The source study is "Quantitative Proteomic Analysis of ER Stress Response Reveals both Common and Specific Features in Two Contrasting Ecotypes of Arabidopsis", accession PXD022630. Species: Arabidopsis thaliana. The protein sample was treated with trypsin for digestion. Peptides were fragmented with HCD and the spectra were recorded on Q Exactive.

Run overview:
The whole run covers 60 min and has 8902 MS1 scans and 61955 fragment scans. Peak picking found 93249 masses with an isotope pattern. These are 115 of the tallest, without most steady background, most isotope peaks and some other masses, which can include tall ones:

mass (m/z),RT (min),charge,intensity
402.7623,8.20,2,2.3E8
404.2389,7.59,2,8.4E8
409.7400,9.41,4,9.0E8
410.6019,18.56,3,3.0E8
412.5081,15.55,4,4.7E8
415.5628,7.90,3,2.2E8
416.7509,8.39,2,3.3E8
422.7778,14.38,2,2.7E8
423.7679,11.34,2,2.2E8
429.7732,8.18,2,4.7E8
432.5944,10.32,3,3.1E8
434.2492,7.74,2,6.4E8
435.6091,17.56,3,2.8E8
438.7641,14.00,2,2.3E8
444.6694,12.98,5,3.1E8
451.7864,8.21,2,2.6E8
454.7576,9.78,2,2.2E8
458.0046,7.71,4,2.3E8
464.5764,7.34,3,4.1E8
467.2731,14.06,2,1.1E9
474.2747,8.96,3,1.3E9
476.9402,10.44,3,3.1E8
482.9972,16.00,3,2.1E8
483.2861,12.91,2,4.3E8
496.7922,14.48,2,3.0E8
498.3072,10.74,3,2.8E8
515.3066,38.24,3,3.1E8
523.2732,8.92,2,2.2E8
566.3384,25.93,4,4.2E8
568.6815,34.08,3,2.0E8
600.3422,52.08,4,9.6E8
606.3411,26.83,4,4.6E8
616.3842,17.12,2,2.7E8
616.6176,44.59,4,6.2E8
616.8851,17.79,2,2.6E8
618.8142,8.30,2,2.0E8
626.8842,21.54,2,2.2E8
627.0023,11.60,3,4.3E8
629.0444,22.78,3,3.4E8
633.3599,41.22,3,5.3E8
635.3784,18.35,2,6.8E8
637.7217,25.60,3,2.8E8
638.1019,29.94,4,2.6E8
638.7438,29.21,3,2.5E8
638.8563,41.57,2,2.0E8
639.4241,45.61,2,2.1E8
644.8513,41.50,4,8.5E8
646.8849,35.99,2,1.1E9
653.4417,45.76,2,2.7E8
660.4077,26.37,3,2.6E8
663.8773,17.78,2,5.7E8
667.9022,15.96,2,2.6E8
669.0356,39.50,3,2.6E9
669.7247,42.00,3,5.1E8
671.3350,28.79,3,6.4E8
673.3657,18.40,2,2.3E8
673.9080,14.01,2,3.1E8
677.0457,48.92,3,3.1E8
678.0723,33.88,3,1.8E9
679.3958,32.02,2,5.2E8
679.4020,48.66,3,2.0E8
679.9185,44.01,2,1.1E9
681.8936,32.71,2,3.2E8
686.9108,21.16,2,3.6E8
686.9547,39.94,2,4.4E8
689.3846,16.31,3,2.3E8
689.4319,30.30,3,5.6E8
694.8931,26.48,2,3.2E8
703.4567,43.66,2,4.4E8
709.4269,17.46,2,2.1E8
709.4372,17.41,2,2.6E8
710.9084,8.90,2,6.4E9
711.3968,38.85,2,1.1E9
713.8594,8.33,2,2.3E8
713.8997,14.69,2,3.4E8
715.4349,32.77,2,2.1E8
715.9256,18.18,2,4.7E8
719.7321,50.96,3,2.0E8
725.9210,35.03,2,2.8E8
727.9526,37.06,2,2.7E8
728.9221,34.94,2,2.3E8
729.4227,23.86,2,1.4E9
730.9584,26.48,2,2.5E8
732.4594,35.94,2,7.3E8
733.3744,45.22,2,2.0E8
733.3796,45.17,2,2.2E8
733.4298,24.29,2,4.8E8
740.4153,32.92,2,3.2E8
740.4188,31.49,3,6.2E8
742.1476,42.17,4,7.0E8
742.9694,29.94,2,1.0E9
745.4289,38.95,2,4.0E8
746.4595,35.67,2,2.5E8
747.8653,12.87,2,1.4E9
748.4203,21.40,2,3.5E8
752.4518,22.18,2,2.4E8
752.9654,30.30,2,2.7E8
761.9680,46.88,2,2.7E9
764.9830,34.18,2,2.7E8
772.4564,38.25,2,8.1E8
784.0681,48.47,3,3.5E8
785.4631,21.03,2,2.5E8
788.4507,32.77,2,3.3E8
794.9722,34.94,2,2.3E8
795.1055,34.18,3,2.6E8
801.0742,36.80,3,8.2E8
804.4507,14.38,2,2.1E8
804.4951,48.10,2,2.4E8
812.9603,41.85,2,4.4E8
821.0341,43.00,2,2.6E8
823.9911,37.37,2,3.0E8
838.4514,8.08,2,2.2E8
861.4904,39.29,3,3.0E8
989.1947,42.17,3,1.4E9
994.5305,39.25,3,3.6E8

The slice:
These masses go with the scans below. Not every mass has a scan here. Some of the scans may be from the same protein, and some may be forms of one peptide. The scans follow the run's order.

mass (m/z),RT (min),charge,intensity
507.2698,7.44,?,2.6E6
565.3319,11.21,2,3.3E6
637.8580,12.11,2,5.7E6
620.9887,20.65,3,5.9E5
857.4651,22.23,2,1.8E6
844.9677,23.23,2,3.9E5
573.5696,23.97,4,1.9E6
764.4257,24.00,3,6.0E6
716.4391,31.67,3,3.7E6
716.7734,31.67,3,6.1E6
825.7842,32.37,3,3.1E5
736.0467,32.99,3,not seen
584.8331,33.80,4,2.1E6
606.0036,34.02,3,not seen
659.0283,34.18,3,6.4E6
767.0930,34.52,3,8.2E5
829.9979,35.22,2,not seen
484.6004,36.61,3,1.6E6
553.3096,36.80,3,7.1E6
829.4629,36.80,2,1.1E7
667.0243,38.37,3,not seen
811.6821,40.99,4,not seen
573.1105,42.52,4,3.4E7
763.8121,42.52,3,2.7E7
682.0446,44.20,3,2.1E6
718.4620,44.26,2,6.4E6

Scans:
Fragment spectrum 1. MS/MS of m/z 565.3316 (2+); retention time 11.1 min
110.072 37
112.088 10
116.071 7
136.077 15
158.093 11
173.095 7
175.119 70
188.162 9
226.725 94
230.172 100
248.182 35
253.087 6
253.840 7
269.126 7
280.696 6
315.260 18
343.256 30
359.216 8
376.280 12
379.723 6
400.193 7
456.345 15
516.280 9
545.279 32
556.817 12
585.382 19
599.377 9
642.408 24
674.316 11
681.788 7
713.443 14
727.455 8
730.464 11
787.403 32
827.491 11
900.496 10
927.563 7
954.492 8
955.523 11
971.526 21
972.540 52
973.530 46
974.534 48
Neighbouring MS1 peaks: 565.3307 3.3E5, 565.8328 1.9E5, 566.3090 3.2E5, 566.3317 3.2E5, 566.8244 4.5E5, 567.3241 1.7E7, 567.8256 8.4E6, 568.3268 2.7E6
Proposed peptide: [+229.1629]-ILEGANQR (very likely, 90%)
Annotated peaks: 175.119 -> y1; 545.279 -> y5; 674.316 -> y6; 787.403 -> y7; 343.256 -> b1; 456.345 -> b2; 585.382 -> b3; 642.408 -> b4; 713.443 -> b5; 827.491 -> b6; 955.523 -> b7; 158.093 -> y1-NH3; 400.193 -> y3-NH3; 315.260 -> a1; 556.817 -> prec-NH3^2+; 112.088 -> immonium R-NH3; 230.172 -> whole tag

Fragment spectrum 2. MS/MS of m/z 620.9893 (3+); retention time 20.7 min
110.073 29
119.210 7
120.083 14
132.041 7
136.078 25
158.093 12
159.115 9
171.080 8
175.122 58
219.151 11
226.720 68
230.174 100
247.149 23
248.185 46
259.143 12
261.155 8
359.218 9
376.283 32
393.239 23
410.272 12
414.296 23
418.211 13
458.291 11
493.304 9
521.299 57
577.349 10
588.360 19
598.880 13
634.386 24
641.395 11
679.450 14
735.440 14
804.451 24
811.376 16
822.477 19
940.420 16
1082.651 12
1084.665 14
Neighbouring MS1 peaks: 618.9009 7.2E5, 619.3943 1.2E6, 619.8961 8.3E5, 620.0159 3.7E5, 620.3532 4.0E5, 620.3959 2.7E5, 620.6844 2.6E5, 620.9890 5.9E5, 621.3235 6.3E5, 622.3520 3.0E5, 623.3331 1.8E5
Proposed peptide: [+229.1629]-YQITSVETYEQDR (near certain, 99%)
Annotated peaks: 175.122 -> y1; 418.211 -> y3; 811.376 -> y6; 940.420 -> y7; 393.239 -> b1; 521.299 -> b2; 634.386 -> b3; 735.440 -> b4; 822.477 -> b5; 158.093 -> y1-NH3; 804.451 -> b5-H2O; 493.304 -> a2; 136.078 -> immonium Y; 230.174 -> whole tag

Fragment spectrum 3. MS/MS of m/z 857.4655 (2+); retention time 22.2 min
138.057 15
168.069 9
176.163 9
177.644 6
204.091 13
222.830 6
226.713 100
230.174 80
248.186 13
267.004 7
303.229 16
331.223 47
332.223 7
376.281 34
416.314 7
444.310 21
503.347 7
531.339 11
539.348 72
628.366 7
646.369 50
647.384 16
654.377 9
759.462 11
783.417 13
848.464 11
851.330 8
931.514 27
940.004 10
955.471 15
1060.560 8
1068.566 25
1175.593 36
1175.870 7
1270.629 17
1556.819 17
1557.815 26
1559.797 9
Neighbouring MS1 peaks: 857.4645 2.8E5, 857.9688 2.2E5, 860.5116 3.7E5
Proposed peptide: [+229.1629]-TISDLGDEDYK[+229.1629] (near certain, 99%)
Annotated peaks: 376.281 -> y1; 539.348 -> y2; 654.377 -> y3; 783.417 -> y4; 955.471 -> y6; 1068.566 -> y7; 1270.629 -> y9; 331.223 -> b1; 444.310 -> b2; 531.339 -> b3; 646.369 -> b4; 759.462 -> b5; 931.514 -> b7; 1060.560 -> b8; 1175.593 -> b9; 628.366 -> b4-H2O; 303.229 -> a1; 416.314 -> a2; 503.347 -> a3; 848.464 -> prec-H2O^2+; 230.174 -> whole tag; 332.223 -> b1 M+1

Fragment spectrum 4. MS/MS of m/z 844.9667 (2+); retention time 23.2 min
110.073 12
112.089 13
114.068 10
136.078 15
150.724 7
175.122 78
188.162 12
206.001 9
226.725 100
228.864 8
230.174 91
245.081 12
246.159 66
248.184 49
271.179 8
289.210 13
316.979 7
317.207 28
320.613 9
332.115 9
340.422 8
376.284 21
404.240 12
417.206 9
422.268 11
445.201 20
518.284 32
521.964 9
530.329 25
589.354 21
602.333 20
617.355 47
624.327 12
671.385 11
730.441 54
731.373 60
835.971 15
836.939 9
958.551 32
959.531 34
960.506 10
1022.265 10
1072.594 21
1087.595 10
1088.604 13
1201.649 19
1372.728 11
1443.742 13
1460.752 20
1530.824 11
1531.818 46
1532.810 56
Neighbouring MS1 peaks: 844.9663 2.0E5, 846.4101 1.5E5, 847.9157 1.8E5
Proposed peptide: [+229.1629]-SSNVLLDENLEAR (near certain, 99%)
Annotated peaks: 175.122 -> y1; 246.159 -> y2; 602.333 -> y5; 731.373 -> y6; 1372.728 -> y12; 317.207 -> b1; 404.240 -> b2; 518.284 -> b3; 617.355 -> b4; 730.441 -> b5; 958.551 -> b7; 1087.595 -> b8; 1201.649 -> b9; 289.210 -> a1; 589.354 -> a4; 835.971 -> prec-H2O^2+; 245.081 -> int. DE; 112.089 -> immonium R-NH3; 230.174 -> whole tag; 1088.604 -> b8 M+1

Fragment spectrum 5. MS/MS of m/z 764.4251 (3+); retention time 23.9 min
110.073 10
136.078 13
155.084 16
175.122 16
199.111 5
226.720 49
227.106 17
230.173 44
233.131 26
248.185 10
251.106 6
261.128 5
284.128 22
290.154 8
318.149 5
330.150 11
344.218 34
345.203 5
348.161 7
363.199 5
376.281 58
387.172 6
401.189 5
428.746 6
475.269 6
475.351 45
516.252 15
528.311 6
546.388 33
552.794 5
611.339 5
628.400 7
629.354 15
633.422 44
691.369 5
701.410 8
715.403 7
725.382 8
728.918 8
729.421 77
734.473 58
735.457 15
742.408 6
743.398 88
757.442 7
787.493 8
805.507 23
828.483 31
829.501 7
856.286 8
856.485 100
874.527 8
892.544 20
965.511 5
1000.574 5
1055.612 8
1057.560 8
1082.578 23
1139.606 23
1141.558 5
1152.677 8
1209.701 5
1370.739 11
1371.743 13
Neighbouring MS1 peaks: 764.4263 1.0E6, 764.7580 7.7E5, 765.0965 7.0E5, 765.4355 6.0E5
Proposed peptide: [+229.1629]-NPSTNLPEGPYSATSAVK[+229.1629] (near certain, 99%)
Annotated peaks: 376.281 -> y1; 475.351 -> y2; 546.388 -> y3; 633.422 -> y4; 734.473 -> y5; 805.507 -> y6; 892.544 -> y7; 1055.612 -> y8; 344.218 -> b1; 528.311 -> b3; 629.354 -> b4; 743.398 -> b5; 856.485 -> b6; 1082.578 -> b8; 1139.606 -> b9; 787.493 -> y6-H2O; 874.527 -> y7-H2O; 611.339 -> b4-H2O; 725.382 -> b5-H2O; 715.403 -> a5; 828.483 -> a6; 155.084 -> int. GP; 199.111 -> int. PE-CO; 227.106 -> int. PE; 233.131 -> int. PY-CO; 251.106 -> int. YS; 261.128 -> int. PY; 284.128 -> int. PEG; 318.149 -> int. GPY; 330.150 -> int. PYS-H2O; 348.161 -> int. PYS; 136.078 -> immonium Y; 230.173 -> whole tag; 829.501 -> a6 M+1

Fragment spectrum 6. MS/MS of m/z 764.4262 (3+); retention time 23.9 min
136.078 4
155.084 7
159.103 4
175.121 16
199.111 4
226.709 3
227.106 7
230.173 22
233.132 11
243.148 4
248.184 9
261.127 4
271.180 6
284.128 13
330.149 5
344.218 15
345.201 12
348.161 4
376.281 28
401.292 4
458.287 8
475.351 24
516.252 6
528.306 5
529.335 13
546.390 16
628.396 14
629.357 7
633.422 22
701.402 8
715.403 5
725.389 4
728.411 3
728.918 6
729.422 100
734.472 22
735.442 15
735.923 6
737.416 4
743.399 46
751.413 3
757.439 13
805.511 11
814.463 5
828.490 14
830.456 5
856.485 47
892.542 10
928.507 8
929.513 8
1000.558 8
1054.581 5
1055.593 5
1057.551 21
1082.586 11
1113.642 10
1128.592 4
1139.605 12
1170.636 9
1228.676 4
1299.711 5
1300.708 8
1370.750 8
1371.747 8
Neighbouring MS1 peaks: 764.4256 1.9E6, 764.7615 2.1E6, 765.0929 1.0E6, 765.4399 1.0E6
Same precursor as scan 5 and at about the same time. Shared peaks include that scan's b9, y1, y2, y3, y4, y5, y6 and y7.
Proposed peptide: [+229.1629]-NPSTNLPEGPYSATSAVK[+229.1629] (near certain, 99%)
Annotated peaks: 376.281 -> y1; 475.351 -> y2; 546.390 -> y3; 633.422 -> y4; 734.472 -> y5; 805.511 -> y6; 892.542 -> y7; 344.218 -> b1; 528.306 -> b3; 629.357 -> b4; 743.399 -> b5; 856.485 -> b6; 1082.586 -> b8; 1139.605 -> b9; 725.389 -> b5-H2O; 715.403 -> a5; 828.490 -> a6; 1054.581 -> a8; 284.128 -> int. PEG; 330.149 -> int. PYS-H2O; 348.161 -> int. PYS; 136.078 -> immonium Y; 230.173 -> whole tag; 1055.593 -> a8 M+1

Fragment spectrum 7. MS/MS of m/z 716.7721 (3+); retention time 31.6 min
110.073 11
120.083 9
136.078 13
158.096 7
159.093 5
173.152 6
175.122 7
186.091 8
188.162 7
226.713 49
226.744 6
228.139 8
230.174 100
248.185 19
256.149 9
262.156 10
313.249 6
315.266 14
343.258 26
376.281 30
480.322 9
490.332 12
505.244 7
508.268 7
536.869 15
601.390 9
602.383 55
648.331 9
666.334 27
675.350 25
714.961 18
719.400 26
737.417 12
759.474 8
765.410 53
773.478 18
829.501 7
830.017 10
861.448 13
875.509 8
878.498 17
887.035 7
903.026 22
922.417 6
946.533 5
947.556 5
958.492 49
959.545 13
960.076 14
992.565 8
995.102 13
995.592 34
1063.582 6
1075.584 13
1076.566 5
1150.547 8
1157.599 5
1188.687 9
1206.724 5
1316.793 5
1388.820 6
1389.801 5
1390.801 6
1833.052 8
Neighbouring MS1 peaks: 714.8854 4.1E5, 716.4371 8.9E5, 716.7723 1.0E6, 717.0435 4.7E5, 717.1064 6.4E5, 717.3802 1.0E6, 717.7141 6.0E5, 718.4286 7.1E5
Proposed peptide: [+229.1629]-LFGGDVGAELK[+229.1629]PEK[+229.1629] picked at isotope +1 (near certain, 99%)
Annotated peaks: 376.281 -> y1; 602.383 -> y3; 480.322 -> y4^2+; 536.869 -> y5^2+; 601.390 -> y6^2+; 714.961 -> y9^2+; 829.501 -> y12^2+; 903.026 -> y13^2+; 343.258 -> b1; 490.332 -> b2; 719.400 -> b5; 875.509 -> b7; 946.533 -> b8; 1075.584 -> b9; 1188.687 -> b10; 773.478 -> b11^2+; 315.266 -> a1; 228.139 -> int. VGA; 120.083 -> immonium F; 230.174 -> whole tag; 830.017 -> y12^2+ M+1

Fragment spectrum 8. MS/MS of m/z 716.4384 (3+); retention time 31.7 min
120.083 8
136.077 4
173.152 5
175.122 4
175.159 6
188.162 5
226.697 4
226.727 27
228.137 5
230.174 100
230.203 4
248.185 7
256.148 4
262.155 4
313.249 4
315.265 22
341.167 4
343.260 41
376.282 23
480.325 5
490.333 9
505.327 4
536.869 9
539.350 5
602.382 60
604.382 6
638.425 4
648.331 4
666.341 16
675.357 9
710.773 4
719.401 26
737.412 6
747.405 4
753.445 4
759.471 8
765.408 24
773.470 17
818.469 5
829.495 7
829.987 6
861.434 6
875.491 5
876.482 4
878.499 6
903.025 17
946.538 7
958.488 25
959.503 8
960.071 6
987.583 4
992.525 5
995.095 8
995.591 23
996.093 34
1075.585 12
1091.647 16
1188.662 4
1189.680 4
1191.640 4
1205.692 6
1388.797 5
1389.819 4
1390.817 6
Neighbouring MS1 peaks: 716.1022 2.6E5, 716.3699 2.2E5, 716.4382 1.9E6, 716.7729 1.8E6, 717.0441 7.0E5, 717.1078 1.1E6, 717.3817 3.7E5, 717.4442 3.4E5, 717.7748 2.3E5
Proposed peptide: [+229.1629]-LFGGDVGAELK[+229.1629]PEK[+229.1629] (near certain, 99%)
Annotated peaks: 376.282 -> y1; 505.327 -> y2; 602.382 -> y3; 480.325 -> y4^2+; 536.869 -> y5^2+; 829.495 -> y12^2+; 903.025 -> y13^2+; 343.260 -> b1; 490.333 -> b2; 604.382 -> b4; 719.401 -> b5; 818.469 -> b6; 875.491 -> b7; 946.538 -> b8; 1075.585 -> b9; 1188.662 -> b10; 773.470 -> b11^2+; 315.265 -> a1; 710.773 -> prec-NH3^3+; 228.137 -> int. VGA; 120.083 -> immonium F; 230.174 -> whole tag; 829.987 -> y12^2+ M+1; 876.482 -> b7 M+1; 1189.680 -> b10 M+1
Likely co-fragmented peptide: [+229.1629]-YDGTVINAQPWGLGGESR (3+, m/z 717.05): 175.122 -> y1; 262.155 -> y2; 666.341 -> b4; 675.357 -> y7; 765.408 -> b5; 861.434 -> y8; 878.499 -> b6; 958.488 -> y9; 1191.640 -> b9

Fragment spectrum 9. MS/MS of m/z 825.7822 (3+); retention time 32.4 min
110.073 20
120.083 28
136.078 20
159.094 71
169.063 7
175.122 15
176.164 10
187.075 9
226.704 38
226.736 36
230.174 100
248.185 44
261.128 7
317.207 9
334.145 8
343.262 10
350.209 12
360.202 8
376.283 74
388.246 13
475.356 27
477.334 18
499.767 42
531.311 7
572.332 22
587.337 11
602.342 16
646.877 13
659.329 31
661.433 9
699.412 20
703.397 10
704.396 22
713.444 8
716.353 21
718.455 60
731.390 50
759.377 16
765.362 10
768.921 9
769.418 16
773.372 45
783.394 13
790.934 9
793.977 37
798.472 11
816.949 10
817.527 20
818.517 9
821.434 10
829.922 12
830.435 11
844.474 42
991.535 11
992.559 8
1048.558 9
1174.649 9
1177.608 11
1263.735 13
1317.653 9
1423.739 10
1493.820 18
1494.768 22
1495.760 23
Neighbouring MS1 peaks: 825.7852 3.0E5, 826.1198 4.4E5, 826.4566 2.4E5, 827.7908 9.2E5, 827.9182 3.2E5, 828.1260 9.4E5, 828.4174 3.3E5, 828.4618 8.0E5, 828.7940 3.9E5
Proposed peptide: [+229.1629]-RPTDSPDFGDNNLVGWVK[+229.1629] (near certain, 99%)
Annotated peaks: 376.283 -> y1; 475.356 -> y2; 661.433 -> y3; 718.455 -> y4; 817.527 -> y5; 699.412 -> b4; 350.209 -> b4^2+; 499.767 -> b7^2+; 1317.653 -> b10; 659.329 -> b10^2+; 716.353 -> b11^2+; 773.372 -> b12^2+; 829.922 -> b13^2+; 769.418 -> b5-NH3; 120.083 -> immonium F; 159.094 -> immonium W; 230.174 -> whole tag; 818.517 -> y5 M+1; 830.435 -> b13^2+ M+1

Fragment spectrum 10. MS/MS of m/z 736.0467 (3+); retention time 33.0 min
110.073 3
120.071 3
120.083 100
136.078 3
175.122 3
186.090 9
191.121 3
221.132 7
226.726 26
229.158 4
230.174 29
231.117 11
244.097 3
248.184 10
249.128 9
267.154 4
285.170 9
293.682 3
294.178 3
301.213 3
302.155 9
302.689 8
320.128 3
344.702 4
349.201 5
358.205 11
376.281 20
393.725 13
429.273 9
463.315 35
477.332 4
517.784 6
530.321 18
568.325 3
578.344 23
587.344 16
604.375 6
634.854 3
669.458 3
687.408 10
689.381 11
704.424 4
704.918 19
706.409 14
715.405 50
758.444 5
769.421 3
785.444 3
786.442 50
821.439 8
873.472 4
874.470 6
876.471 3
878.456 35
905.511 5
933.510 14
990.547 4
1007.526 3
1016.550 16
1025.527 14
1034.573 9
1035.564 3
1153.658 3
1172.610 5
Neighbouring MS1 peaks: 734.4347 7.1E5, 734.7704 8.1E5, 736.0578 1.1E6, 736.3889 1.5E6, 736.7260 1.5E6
Proposed peptide: [+229.1629]-AGATGQAFTFFGDQDSK[+229.1629] (very likely, 90%)
Annotated peaks: 376.281 -> y1; 463.315 -> y2; 578.344 -> y3; 706.409 -> y4; 821.439 -> y5; 878.456 -> y6; 1025.527 -> y7; 301.213 -> b1; 429.273 -> b3; 530.321 -> b4; 587.344 -> b5; 715.405 -> b6; 786.442 -> b7; 933.510 -> b8; 689.381 -> y4-NH3; 344.702 -> y4-H2O^2+; 769.421 -> b7-NH3; 1016.550 -> b9-H2O; 687.408 -> a6; 758.444 -> a7; 905.511 -> a8; 186.090 -> int. GQ; 221.132 -> int. FT-CO; 231.117 -> int. FT-H2O; 244.097 -> int. DQ; 249.128 -> int. FT; 320.128 -> int. FGD; 120.083 -> immonium F; 230.174 -> whole tag

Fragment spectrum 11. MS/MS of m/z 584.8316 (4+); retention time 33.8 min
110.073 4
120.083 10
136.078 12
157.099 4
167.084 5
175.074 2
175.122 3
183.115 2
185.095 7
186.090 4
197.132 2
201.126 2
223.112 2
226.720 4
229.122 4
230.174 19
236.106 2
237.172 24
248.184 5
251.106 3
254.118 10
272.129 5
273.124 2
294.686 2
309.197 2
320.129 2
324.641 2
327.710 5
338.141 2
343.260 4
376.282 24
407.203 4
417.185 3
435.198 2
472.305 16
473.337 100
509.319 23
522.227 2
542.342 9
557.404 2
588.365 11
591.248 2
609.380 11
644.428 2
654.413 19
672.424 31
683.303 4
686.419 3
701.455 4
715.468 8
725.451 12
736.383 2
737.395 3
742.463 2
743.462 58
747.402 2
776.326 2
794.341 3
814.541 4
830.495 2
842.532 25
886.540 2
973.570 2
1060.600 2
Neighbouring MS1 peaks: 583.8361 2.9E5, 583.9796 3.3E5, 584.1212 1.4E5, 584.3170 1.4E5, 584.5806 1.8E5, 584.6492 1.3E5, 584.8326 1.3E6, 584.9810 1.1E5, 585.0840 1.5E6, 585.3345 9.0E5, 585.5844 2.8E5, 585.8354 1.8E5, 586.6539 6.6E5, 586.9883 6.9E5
Proposed peptide: [+229.1629]-LELSAVPSSYSSGQLDPK[+229.1629] (near certain, 99%)
Annotated peaks: 376.282 -> y1; 473.337 -> y2; 237.172 -> y2^2+; 588.365 -> y3; 294.686 -> y3^2+; 701.455 -> y4; 886.540 -> y6; 973.570 -> y7; 1060.600 -> y8; 343.260 -> b1; 472.305 -> b2; 672.424 -> b4; 743.462 -> b5; 842.532 -> b6; 654.413 -> b4-H2O; 725.451 -> b5-H2O; 644.428 -> a4; 715.468 -> a5; 814.541 -> a6; 157.099 -> int. PS-CO; 167.084 -> int. PS-H2O; 175.074 -> int. SS; 183.115 -> int. LS-H2O; 185.095 -> int. PS; 186.090 -> int. GQ; 197.132 -> int. VP; 201.126 -> int. LS; 223.112 -> int. SY-CO; 229.122 -> int. LD; 251.106 -> int. SY; 254.118 -> int. PSS-H2O; 272.129 -> int. PSS; 273.124 -> int. SGQ; 320.129 -> int. SSY-H2O; 338.141 -> int. SSY; 435.198 -> int. PSSY; 522.227 -> int. PSSYS; 136.078 -> immonium Y; 230.174 -> whole tag

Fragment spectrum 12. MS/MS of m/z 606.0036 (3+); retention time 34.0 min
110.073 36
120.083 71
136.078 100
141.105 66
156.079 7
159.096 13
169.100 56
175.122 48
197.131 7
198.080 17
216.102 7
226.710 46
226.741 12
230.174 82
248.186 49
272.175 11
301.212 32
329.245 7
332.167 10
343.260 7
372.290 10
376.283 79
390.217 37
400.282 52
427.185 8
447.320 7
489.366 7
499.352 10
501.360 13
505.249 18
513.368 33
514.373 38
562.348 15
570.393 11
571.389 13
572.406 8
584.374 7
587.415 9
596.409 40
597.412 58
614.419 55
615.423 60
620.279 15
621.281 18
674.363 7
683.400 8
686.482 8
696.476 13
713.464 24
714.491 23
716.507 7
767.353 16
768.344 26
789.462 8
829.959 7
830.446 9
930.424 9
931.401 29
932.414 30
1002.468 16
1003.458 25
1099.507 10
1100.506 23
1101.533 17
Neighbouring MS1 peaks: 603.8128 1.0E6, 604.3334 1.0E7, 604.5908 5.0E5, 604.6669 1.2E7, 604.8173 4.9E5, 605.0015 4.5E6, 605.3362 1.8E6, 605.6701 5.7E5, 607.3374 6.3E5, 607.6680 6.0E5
Proposed peptide: no reliable match

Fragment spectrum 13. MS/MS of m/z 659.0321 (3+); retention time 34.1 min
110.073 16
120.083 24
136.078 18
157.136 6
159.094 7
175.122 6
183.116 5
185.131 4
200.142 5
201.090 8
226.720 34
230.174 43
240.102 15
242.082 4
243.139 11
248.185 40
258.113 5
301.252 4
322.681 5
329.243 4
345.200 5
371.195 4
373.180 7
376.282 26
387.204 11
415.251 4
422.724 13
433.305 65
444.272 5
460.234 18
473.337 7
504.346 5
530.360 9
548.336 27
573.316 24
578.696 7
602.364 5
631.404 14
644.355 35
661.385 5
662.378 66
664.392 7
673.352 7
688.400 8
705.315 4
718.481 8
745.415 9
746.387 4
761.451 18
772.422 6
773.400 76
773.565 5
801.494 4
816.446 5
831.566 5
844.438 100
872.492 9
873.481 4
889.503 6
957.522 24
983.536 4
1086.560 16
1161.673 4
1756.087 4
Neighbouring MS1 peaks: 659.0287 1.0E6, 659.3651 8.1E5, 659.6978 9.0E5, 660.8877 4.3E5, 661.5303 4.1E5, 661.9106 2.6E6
Proposed peptide: [+229.1629]-DDLAEALEQVNDGK[+229.1629] (near certain, 99%)
Annotated peaks: 376.282 -> y1; 433.305 -> y2; 548.336 -> y3; 662.378 -> y4; 761.451 -> y5; 889.503 -> y6; 345.200 -> b1; 460.234 -> b2; 573.316 -> b3; 644.355 -> b4; 773.400 -> b5; 844.438 -> b6; 957.522 -> b7; 1086.560 -> b8; 322.681 -> y4-H2O^2+; 872.492 -> y6-NH3; 745.415 -> a5; 816.446 -> a6; 157.136 -> int. LA-CO; 185.131 -> int. LA; 201.090 -> int. AE; 240.102 -> int. EQ-H2O; 243.139 -> int. LE; 258.113 -> int. EQ; 371.195 -> int. LEQ; 230.174 -> whole tag; 873.481 -> y6-NH3 M+1

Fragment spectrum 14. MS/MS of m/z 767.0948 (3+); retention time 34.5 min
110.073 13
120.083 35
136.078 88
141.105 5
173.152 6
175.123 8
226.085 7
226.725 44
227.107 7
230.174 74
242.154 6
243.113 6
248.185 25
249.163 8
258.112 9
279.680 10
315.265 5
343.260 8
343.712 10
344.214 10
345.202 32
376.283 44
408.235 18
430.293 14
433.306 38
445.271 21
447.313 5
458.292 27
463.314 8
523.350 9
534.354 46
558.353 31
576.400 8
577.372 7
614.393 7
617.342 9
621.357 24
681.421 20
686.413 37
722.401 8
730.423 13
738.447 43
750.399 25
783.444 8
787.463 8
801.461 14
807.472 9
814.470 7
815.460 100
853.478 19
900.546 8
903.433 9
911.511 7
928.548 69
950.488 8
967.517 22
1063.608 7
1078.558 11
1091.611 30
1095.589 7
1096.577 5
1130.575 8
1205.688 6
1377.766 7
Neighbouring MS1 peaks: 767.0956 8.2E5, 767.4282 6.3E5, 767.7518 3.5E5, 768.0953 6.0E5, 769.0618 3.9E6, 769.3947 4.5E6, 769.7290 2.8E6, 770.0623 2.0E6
Proposed peptide: [+229.1629]-NTLQELYLQNN[+0.9840]GFTGK[+229.1629] (near certain, 99%)
Annotated peaks: 376.283 -> y1; 433.306 -> y2; 534.354 -> y3; 681.421 -> y4; 738.447 -> y5; 853.478 -> y6; 967.517 -> y7; 1095.589 -> y8; 344.214 -> b1; 445.271 -> b2; 558.353 -> b3; 686.413 -> b4; 815.460 -> b5; 928.548 -> b6; 1091.611 -> b7; 950.488 -> y7-NH3; 1078.558 -> y8-NH3; 911.511 -> b6-NH3; 787.463 -> a5; 900.546 -> a6; 1063.608 -> a7; 242.154 -> int. LQ; 243.113 -> int. QN; 258.112 -> int. QE; 120.083 -> immonium F; 136.078 -> immonium Y; 230.174 -> whole tag; 1096.577 -> y8 M+1

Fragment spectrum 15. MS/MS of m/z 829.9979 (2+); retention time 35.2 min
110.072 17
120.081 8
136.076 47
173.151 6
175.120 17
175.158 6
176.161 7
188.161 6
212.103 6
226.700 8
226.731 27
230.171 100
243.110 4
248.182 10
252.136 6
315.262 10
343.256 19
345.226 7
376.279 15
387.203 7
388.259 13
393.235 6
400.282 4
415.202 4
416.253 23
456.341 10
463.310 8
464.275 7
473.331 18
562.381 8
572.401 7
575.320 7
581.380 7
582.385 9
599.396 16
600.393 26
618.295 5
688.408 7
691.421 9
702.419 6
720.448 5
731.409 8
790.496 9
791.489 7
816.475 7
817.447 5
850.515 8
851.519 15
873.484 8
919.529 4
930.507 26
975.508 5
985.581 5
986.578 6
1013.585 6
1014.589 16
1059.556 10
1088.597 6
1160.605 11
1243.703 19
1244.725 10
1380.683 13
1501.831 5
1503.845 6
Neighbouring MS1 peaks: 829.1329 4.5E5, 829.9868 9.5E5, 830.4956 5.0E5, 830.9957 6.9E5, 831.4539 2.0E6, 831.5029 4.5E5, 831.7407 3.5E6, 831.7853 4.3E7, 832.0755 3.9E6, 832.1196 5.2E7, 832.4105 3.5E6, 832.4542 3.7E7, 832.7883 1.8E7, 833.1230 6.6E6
Proposed peptide: [+229.1629]-WPNLEVEVSK[+229.1629] (near certain, 99%)
Annotated peaks: 376.279 -> y1; 463.310 -> y2; 562.381 -> y3; 691.421 -> y4; 790.496 -> y5; 919.529 -> y6; 1243.703 -> y9; 416.253 -> b1; 388.259 -> a1; 230.171 -> whole tag; 791.489 -> y5 M+1; 1244.725 -> y9 M+1

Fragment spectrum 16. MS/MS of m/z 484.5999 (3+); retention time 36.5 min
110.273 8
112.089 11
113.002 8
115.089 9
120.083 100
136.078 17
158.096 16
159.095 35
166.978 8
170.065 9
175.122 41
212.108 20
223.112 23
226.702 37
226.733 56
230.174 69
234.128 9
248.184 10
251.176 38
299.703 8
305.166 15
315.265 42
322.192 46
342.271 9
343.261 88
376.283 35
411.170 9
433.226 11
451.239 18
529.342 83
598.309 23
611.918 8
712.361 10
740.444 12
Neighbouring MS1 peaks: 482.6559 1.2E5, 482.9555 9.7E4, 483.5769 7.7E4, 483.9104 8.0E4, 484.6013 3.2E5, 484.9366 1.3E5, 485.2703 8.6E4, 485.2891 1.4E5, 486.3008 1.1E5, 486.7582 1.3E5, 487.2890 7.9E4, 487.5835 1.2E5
Proposed peptide: [+229.1629]-IWPNNFEFR (near certain, 99%)
Annotated peaks: 175.122 -> y1; 322.192 -> y2; 451.239 -> y3; 598.309 -> y4; 712.361 -> y5; 343.261 -> b1; 529.342 -> b2; 740.444 -> b4; 158.096 -> y1-NH3; 305.166 -> y2-NH3; 433.226 -> y3-H2O; 315.265 -> a1; 212.108 -> int. PN; 112.089 -> immonium R-NH3; 120.083 -> immonium F; 159.095 -> immonium W; 230.174 -> whole tag

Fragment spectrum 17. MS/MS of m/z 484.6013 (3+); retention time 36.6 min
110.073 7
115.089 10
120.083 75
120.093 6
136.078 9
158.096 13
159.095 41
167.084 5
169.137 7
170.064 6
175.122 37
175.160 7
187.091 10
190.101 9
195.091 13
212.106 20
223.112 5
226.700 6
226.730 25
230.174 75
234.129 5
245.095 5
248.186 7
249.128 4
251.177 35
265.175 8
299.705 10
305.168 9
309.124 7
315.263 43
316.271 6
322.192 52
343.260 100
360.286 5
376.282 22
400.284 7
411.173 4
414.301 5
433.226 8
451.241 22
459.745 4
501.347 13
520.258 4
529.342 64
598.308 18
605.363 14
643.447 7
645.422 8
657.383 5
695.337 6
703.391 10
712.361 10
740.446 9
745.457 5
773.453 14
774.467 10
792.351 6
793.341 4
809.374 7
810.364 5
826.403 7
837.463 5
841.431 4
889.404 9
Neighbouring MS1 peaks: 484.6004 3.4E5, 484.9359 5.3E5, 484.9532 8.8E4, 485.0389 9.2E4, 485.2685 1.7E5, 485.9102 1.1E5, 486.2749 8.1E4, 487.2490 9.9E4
The same precursor as scan 16 and at about the same time. Shared peaks include scan 16's b1, b2, b4, y1, y2, y3, y4 and y5.
Proposed peptide: [+229.1629]-IWPNNFEFR (near certain, 99%)
Annotated peaks: 175.122 -> y1; 322.192 -> y2; 451.241 -> y3; 598.308 -> y4; 712.361 -> y5; 826.403 -> y6; 343.260 -> b1; 529.342 -> b2; 740.446 -> b4; 158.096 -> y1-NH3; 305.168 -> y2-NH3; 433.226 -> y3-H2O; 695.337 -> y5-NH3; 809.374 -> y6-NH3; 837.463 -> b5-NH3; 315.263 -> a1; 501.347 -> a2; 212.106 -> int. PN; 120.083 -> immonium F; 159.095 -> immonium W; 230.174 -> whole tag; 316.271 -> a1 M+1; 810.364 -> y6-NH3 M+1

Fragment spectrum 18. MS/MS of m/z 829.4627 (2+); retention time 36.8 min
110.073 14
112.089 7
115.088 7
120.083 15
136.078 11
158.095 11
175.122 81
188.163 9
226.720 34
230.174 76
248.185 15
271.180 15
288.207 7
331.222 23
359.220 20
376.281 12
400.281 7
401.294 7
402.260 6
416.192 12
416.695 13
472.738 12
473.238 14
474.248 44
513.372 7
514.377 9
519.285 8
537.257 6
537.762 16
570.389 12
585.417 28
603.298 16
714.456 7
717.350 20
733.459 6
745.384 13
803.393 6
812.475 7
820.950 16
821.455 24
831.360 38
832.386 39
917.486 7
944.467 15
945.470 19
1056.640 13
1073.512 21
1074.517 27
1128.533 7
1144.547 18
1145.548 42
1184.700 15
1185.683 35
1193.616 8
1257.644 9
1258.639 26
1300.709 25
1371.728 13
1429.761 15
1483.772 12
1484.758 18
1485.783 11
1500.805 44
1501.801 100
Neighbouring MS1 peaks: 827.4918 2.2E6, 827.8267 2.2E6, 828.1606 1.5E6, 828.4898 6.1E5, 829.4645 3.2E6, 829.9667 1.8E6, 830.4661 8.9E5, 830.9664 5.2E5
Proposed peptide: [+229.1629]-EDENNLEALLLR (near certain, 99%)
Annotated peaks: 175.122 -> y1; 288.207 -> y2; 401.294 -> y3; 514.377 -> y4; 585.417 -> y5; 714.456 -> y6; 1184.700 -> y10; 359.220 -> b1; 474.248 -> b2; 603.298 -> b3; 717.350 -> b4; 831.360 -> b5; 944.467 -> b6; 1073.512 -> b7; 1144.547 -> b8; 1257.644 -> b9; 1483.772 -> b11; 158.095 -> y1-NH3; 271.180 -> y2-NH3; 331.222 -> a1; 803.393 -> a5; 820.950 -> prec-NH3^2+; 112.089 -> immonium R-NH3; 230.174 -> whole tag; 821.455 -> prec-NH3^2+ M+1; 1074.517 -> b7 M+1; 1484.758 -> b11 M+1; 1485.783 -> b11 M+2

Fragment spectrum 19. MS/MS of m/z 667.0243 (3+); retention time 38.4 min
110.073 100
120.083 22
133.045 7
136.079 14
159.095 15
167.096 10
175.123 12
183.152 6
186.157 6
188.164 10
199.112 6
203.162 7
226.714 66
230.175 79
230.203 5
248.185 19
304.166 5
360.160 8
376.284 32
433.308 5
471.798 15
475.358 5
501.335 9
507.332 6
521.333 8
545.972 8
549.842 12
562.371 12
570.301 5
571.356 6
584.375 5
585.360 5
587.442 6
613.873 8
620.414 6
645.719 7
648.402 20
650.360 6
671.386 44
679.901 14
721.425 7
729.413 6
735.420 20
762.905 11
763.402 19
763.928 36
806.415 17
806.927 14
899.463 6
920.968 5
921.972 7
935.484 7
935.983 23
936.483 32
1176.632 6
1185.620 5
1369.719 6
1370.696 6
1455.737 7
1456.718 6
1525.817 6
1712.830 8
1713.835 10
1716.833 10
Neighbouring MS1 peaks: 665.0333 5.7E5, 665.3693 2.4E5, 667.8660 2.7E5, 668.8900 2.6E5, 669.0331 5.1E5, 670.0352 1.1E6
Proposed peptide: unknown

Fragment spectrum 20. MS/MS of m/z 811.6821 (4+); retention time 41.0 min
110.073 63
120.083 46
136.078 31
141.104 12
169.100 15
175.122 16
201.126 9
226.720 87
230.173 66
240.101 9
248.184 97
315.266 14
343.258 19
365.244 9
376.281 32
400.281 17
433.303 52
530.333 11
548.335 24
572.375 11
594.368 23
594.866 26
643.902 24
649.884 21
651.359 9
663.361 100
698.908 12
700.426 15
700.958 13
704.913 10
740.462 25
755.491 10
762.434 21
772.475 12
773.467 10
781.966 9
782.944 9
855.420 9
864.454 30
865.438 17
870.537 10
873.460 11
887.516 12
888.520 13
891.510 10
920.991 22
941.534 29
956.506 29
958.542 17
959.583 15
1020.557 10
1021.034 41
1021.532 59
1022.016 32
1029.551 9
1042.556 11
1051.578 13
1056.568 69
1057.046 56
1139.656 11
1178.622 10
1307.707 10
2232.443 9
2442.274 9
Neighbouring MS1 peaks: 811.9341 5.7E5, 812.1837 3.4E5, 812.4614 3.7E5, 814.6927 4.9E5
Relative to scan 13, the neutral mass is about 1268.62 Da heavier. Recurring here: that scan's y1, y2 and y3.
Proposed peptide: [+229.1629]-LLGIEDADTPSRDDLAEALEQVN[+0.9840]DGK[+229.1629] (very likely, 90%)
Annotated peaks: 376.281 -> y1; 433.303 -> y2; 548.335 -> y3; 663.361 -> y4; 762.434 -> y5; 343.258 -> b1; 755.491 -> b5; 870.537 -> b6; 1056.568 -> b8; 864.454 -> b14^2+; 920.991 -> b15^2+; 956.506 -> b16^2+; 1021.034 -> b17^2+; 530.333 -> y3-H2O; 873.460 -> y6-NH3; 865.438 -> y14-NH3^2+; 1178.622 -> y20-H2O^2+; 1139.656 -> b9-H2O; 855.420 -> b14-H2O^2+; 315.266 -> a1; 230.173 -> whole tag; 1021.532 -> b17^2+ M+1

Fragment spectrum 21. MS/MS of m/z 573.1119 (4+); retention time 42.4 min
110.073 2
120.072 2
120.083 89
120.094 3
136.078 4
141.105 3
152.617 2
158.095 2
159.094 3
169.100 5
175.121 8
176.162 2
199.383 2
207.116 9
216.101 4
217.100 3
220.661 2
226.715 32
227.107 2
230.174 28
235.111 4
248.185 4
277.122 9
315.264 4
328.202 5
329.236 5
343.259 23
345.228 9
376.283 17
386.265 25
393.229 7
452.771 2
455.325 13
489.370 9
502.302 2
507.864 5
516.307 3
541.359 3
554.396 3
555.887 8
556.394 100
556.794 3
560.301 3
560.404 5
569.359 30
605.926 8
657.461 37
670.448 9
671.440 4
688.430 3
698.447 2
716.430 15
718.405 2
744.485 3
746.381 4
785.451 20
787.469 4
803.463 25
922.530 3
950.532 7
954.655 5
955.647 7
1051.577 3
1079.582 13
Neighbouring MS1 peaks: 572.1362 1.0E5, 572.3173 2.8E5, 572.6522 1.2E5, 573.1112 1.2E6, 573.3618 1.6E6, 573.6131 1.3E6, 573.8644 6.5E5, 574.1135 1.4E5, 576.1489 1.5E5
Proposed peptide: [+229.1629]-LPEFSFEVPK[+229.1629]PAIK[+229.1629] (near certain, 99%)
Annotated peaks: 376.283 -> y1; 489.370 -> y2; 560.404 -> y3; 657.461 -> y4; 329.236 -> y4^2+; 507.864 -> y5^2+; 556.394 -> y6^2+; 605.926 -> y7^2+; 670.448 -> y8^2+; 343.259 -> b1; 569.359 -> b3; 716.430 -> b4; 803.463 -> b5; 950.532 -> b6; 1079.582 -> b7; 785.451 -> b5-H2O; 315.264 -> a1; 541.359 -> a3; 688.430 -> a4; 922.530 -> a6; 1051.577 -> a7; 141.105 -> int. PA-CO; 169.100 -> int. PA; 207.116 -> int. FS-CO; 217.100 -> int. FS-H2O; 227.107 -> int. PE; 235.111 -> int. FS; 277.122 -> int. EF; 455.325 -> int. PK[+229.1629]; 554.396 -> int. VPK[+229.1629]; 120.083 -> immonium F; 230.174 -> whole tag

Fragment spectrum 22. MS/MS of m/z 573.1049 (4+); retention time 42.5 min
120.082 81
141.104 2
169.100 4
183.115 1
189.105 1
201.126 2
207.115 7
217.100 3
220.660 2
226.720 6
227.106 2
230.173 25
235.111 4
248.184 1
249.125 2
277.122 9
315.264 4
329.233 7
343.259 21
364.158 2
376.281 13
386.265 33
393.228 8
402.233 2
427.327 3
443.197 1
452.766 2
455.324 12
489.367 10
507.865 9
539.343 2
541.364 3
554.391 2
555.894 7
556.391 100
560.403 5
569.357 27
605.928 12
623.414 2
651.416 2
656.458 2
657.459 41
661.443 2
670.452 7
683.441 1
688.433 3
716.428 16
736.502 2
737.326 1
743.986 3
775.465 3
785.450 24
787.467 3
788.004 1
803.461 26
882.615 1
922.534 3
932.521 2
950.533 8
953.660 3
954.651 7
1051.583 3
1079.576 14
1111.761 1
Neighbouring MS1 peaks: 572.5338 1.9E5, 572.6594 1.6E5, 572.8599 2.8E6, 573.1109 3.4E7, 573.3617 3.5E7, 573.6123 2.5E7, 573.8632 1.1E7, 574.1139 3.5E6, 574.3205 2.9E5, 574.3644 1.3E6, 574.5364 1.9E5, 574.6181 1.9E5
The same precursor as scan 21 and at about the same time. The peaks in common include scan 21's y2, y3, y4, y4^2+, y5^2+, y6^2+, y7^2+ and y8^2+.
Proposed peptide: [+229.1629]-LPEFSFEVPK[+229.1629]PAIK[+229.1629] (near certain, 99%)
Annotated peaks: 376.281 -> y1; 489.367 -> y2; 560.403 -> y3; 657.459 -> y4; 329.233 -> y4^2+; 507.865 -> y5^2+; 556.391 -> y6^2+; 605.928 -> y7^2+; 670.452 -> y8^2+; 743.986 -> y9^2+; 343.259 -> b1; 569.357 -> b3; 716.428 -> b4; 803.461 -> b5; 950.533 -> b6; 1079.576 -> b7; 661.443 -> y8-H2O^2+; 785.450 -> b5-H2O; 932.521 -> b6-H2O; 315.264 -> a1; 541.364 -> a3; 688.433 -> a4; 775.465 -> a5; 922.534 -> a6; 1051.583 -> a7; 141.104 -> int. PA-CO; 169.100 -> int. PA; 207.115 -> int. FS-CO; 217.100 -> int. FS-H2O; 227.106 -> int. PE; 235.111 -> int. FS; 249.125 -> int. EF-CO; 277.122 -> int. EF; 364.158 -> int. EFS; 427.327 -> int. PK[+229.1629]-CO; 455.324 -> int. PK[+229.1629]; 554.391 -> int. VPK[+229.1629]; 623.414 -> int. PK[+229.1629]PA; 683.441 -> int. EVPK[+229.1629]; 736.502 -> int. PK[+229.1629]PAI; 737.326 -> int. PEFSFE; 120.082 -> immonium F; 230.173 -> whole tag

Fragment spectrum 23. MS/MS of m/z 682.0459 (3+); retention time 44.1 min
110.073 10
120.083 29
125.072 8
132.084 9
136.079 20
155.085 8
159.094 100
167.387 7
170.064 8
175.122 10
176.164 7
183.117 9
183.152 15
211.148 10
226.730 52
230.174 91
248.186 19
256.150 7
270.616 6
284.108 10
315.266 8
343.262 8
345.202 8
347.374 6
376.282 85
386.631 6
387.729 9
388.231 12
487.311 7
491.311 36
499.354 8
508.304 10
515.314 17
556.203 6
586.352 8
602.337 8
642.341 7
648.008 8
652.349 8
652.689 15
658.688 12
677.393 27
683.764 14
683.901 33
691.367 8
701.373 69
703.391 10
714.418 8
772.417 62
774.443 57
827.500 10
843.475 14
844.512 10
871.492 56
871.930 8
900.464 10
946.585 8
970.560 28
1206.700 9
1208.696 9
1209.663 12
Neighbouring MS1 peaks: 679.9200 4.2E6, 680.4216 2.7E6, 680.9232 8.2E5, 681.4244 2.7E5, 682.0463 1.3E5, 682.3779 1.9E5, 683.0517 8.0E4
Proposed peptide: [+229.1629]-DGLADAVVWNPWDK[+229.1629] (near certain, 99%)
Annotated peaks: 376.282 -> y1; 491.311 -> y2; 677.393 -> y3; 774.443 -> y4; 387.729 -> y4^2+; 345.202 -> b1; 515.314 -> b3; 586.352 -> b4; 701.373 -> b5; 772.417 -> b6; 871.492 -> b7; 970.560 -> b8; 487.311 -> a3; 159.094 -> immonium W; 230.174 -> whole tag

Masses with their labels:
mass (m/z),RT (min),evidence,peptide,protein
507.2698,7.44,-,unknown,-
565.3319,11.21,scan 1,[+229.1629]-ILEGANQR,RH14
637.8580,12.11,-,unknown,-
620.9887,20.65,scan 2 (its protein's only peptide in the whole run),[+229.1629]-YQITSVETYEQDR,Phospholipase-like protein (PEARLI 4) family protein (A0A178VRL8) (rests on one peptide)
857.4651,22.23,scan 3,[+229.1629]-TISDLGDEDYK[+229.1629],glucose-6-phosphate 1-epimerase (A0A178UC08)
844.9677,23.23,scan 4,[+229.1629]-SSNVLLDENLEAR,BRI1
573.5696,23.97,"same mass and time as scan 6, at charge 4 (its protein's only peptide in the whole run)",[+229.1629]-NPSTNLPEGPYSATSAVK[+229.1629],VOC domain-containing protein (A0A654EY16) (rests on one peptide)
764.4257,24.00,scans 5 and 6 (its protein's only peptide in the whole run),[+229.1629]-NPSTNLPEGPYSATSAVK[+229.1629],VOC domain-containing protein (A0A654EY16) (rests on one peptide)
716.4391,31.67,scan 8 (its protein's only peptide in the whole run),[+229.1629]-LFGGDVGAELK[+229.1629]PEK[+229.1629],AGP31 (rests on one peptide)
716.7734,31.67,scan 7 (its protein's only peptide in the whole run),[+229.1629]-LFGGDVGAELK[+229.1629]PEK[+229.1629] picked at isotope +1,AGP31 (rests on one peptide)
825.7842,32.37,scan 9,[+229.1629]-RPTDSPDFGDNNLVGWVK[+229.1629],BRI1
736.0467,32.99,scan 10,[+229.1629]-AGATGQAFTFFGDQDSK[+229.1629],RH14
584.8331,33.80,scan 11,[+229.1629]-LELSAVPSSYSSGQLDPK[+229.1629],glucose-6-phosphate 1-epimerase (A0A178UC08)
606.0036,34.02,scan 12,unknown,-
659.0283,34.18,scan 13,[+229.1629]-DDLAEALEQVNDGK[+229.1629],Y3IP1
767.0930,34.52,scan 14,[+229.1629]-NTLQELYLQNN[+0.9840]GFTGK[+229.1629],BRI1
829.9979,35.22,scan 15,[+229.1629]-WPNLEVEVSK[+229.1629],Y3IP1
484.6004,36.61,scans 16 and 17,[+229.1629]-IWPNNFEFR,glucose-6-phosphate 1-epimerase (A0A178UC08)
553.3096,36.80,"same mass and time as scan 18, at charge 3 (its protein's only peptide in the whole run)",[+229.1629]-EDENNLEALLLR,P58IPK (rests on one peptide)
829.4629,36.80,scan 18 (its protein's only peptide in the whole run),[+229.1629]-EDENNLEALLLR,P58IPK (rests on one peptide)
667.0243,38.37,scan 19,unknown,-
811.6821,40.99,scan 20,[+229.1629]-LLGIEDADTPSRDDLAEALEQVN[+0.9840]DGK[+229.1629],Y3IP1
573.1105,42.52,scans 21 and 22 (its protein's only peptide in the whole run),[+229.1629]-LPEFSFEVPK[+229.1629]PAIK[+229.1629],"Nucleic acid-binding, OB-fold-like protein (Q93VB0) (rests on one peptide)"
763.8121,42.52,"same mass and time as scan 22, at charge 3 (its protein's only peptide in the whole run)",[+229.1629]-LPEFSFEVPK[+229.1629]PAIK[+229.1629],"Nucleic acid-binding, OB-fold-like protein (Q93VB0) (rests on one peptide)"
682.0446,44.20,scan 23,[+229.1629]-DGLADAVVWNPWDK[+229.1629],glucose-6-phosphate 1-epimerase (A0A178UC08)
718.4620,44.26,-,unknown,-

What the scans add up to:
- Scans 1 and 10: 2 peptides of DEAD-box ATP-dependent RNA helicase 14 (RH14, Q8H136). These scans cover residues 496-512 and 520-527 of its 619 residues.
- Scans 3, 11, 16, 17 and 23: 4 peptides of glucose-6-phosphate 1-epimerase (At5g57330, A0A178UC08). These scans cover residues 125-133, 238-251, 255-265 and 291-308 of its 312 residues.
- Scans 4, 9 and 14: 3 peptides of Protein BRASSINOSTEROID INSENSITIVE 1 (BRI1, O22476). These scans cover residues 416-431, 1012-1024 and 1084-1101 of its 1196 residues.
- Scans 13, 15 and 20: 3 peptides of Ycf3-interacting protein 1, chloroplastic (Y3IP1, Q9LU01). These scans cover residues 148-173 and 191-200 of its 280 residues.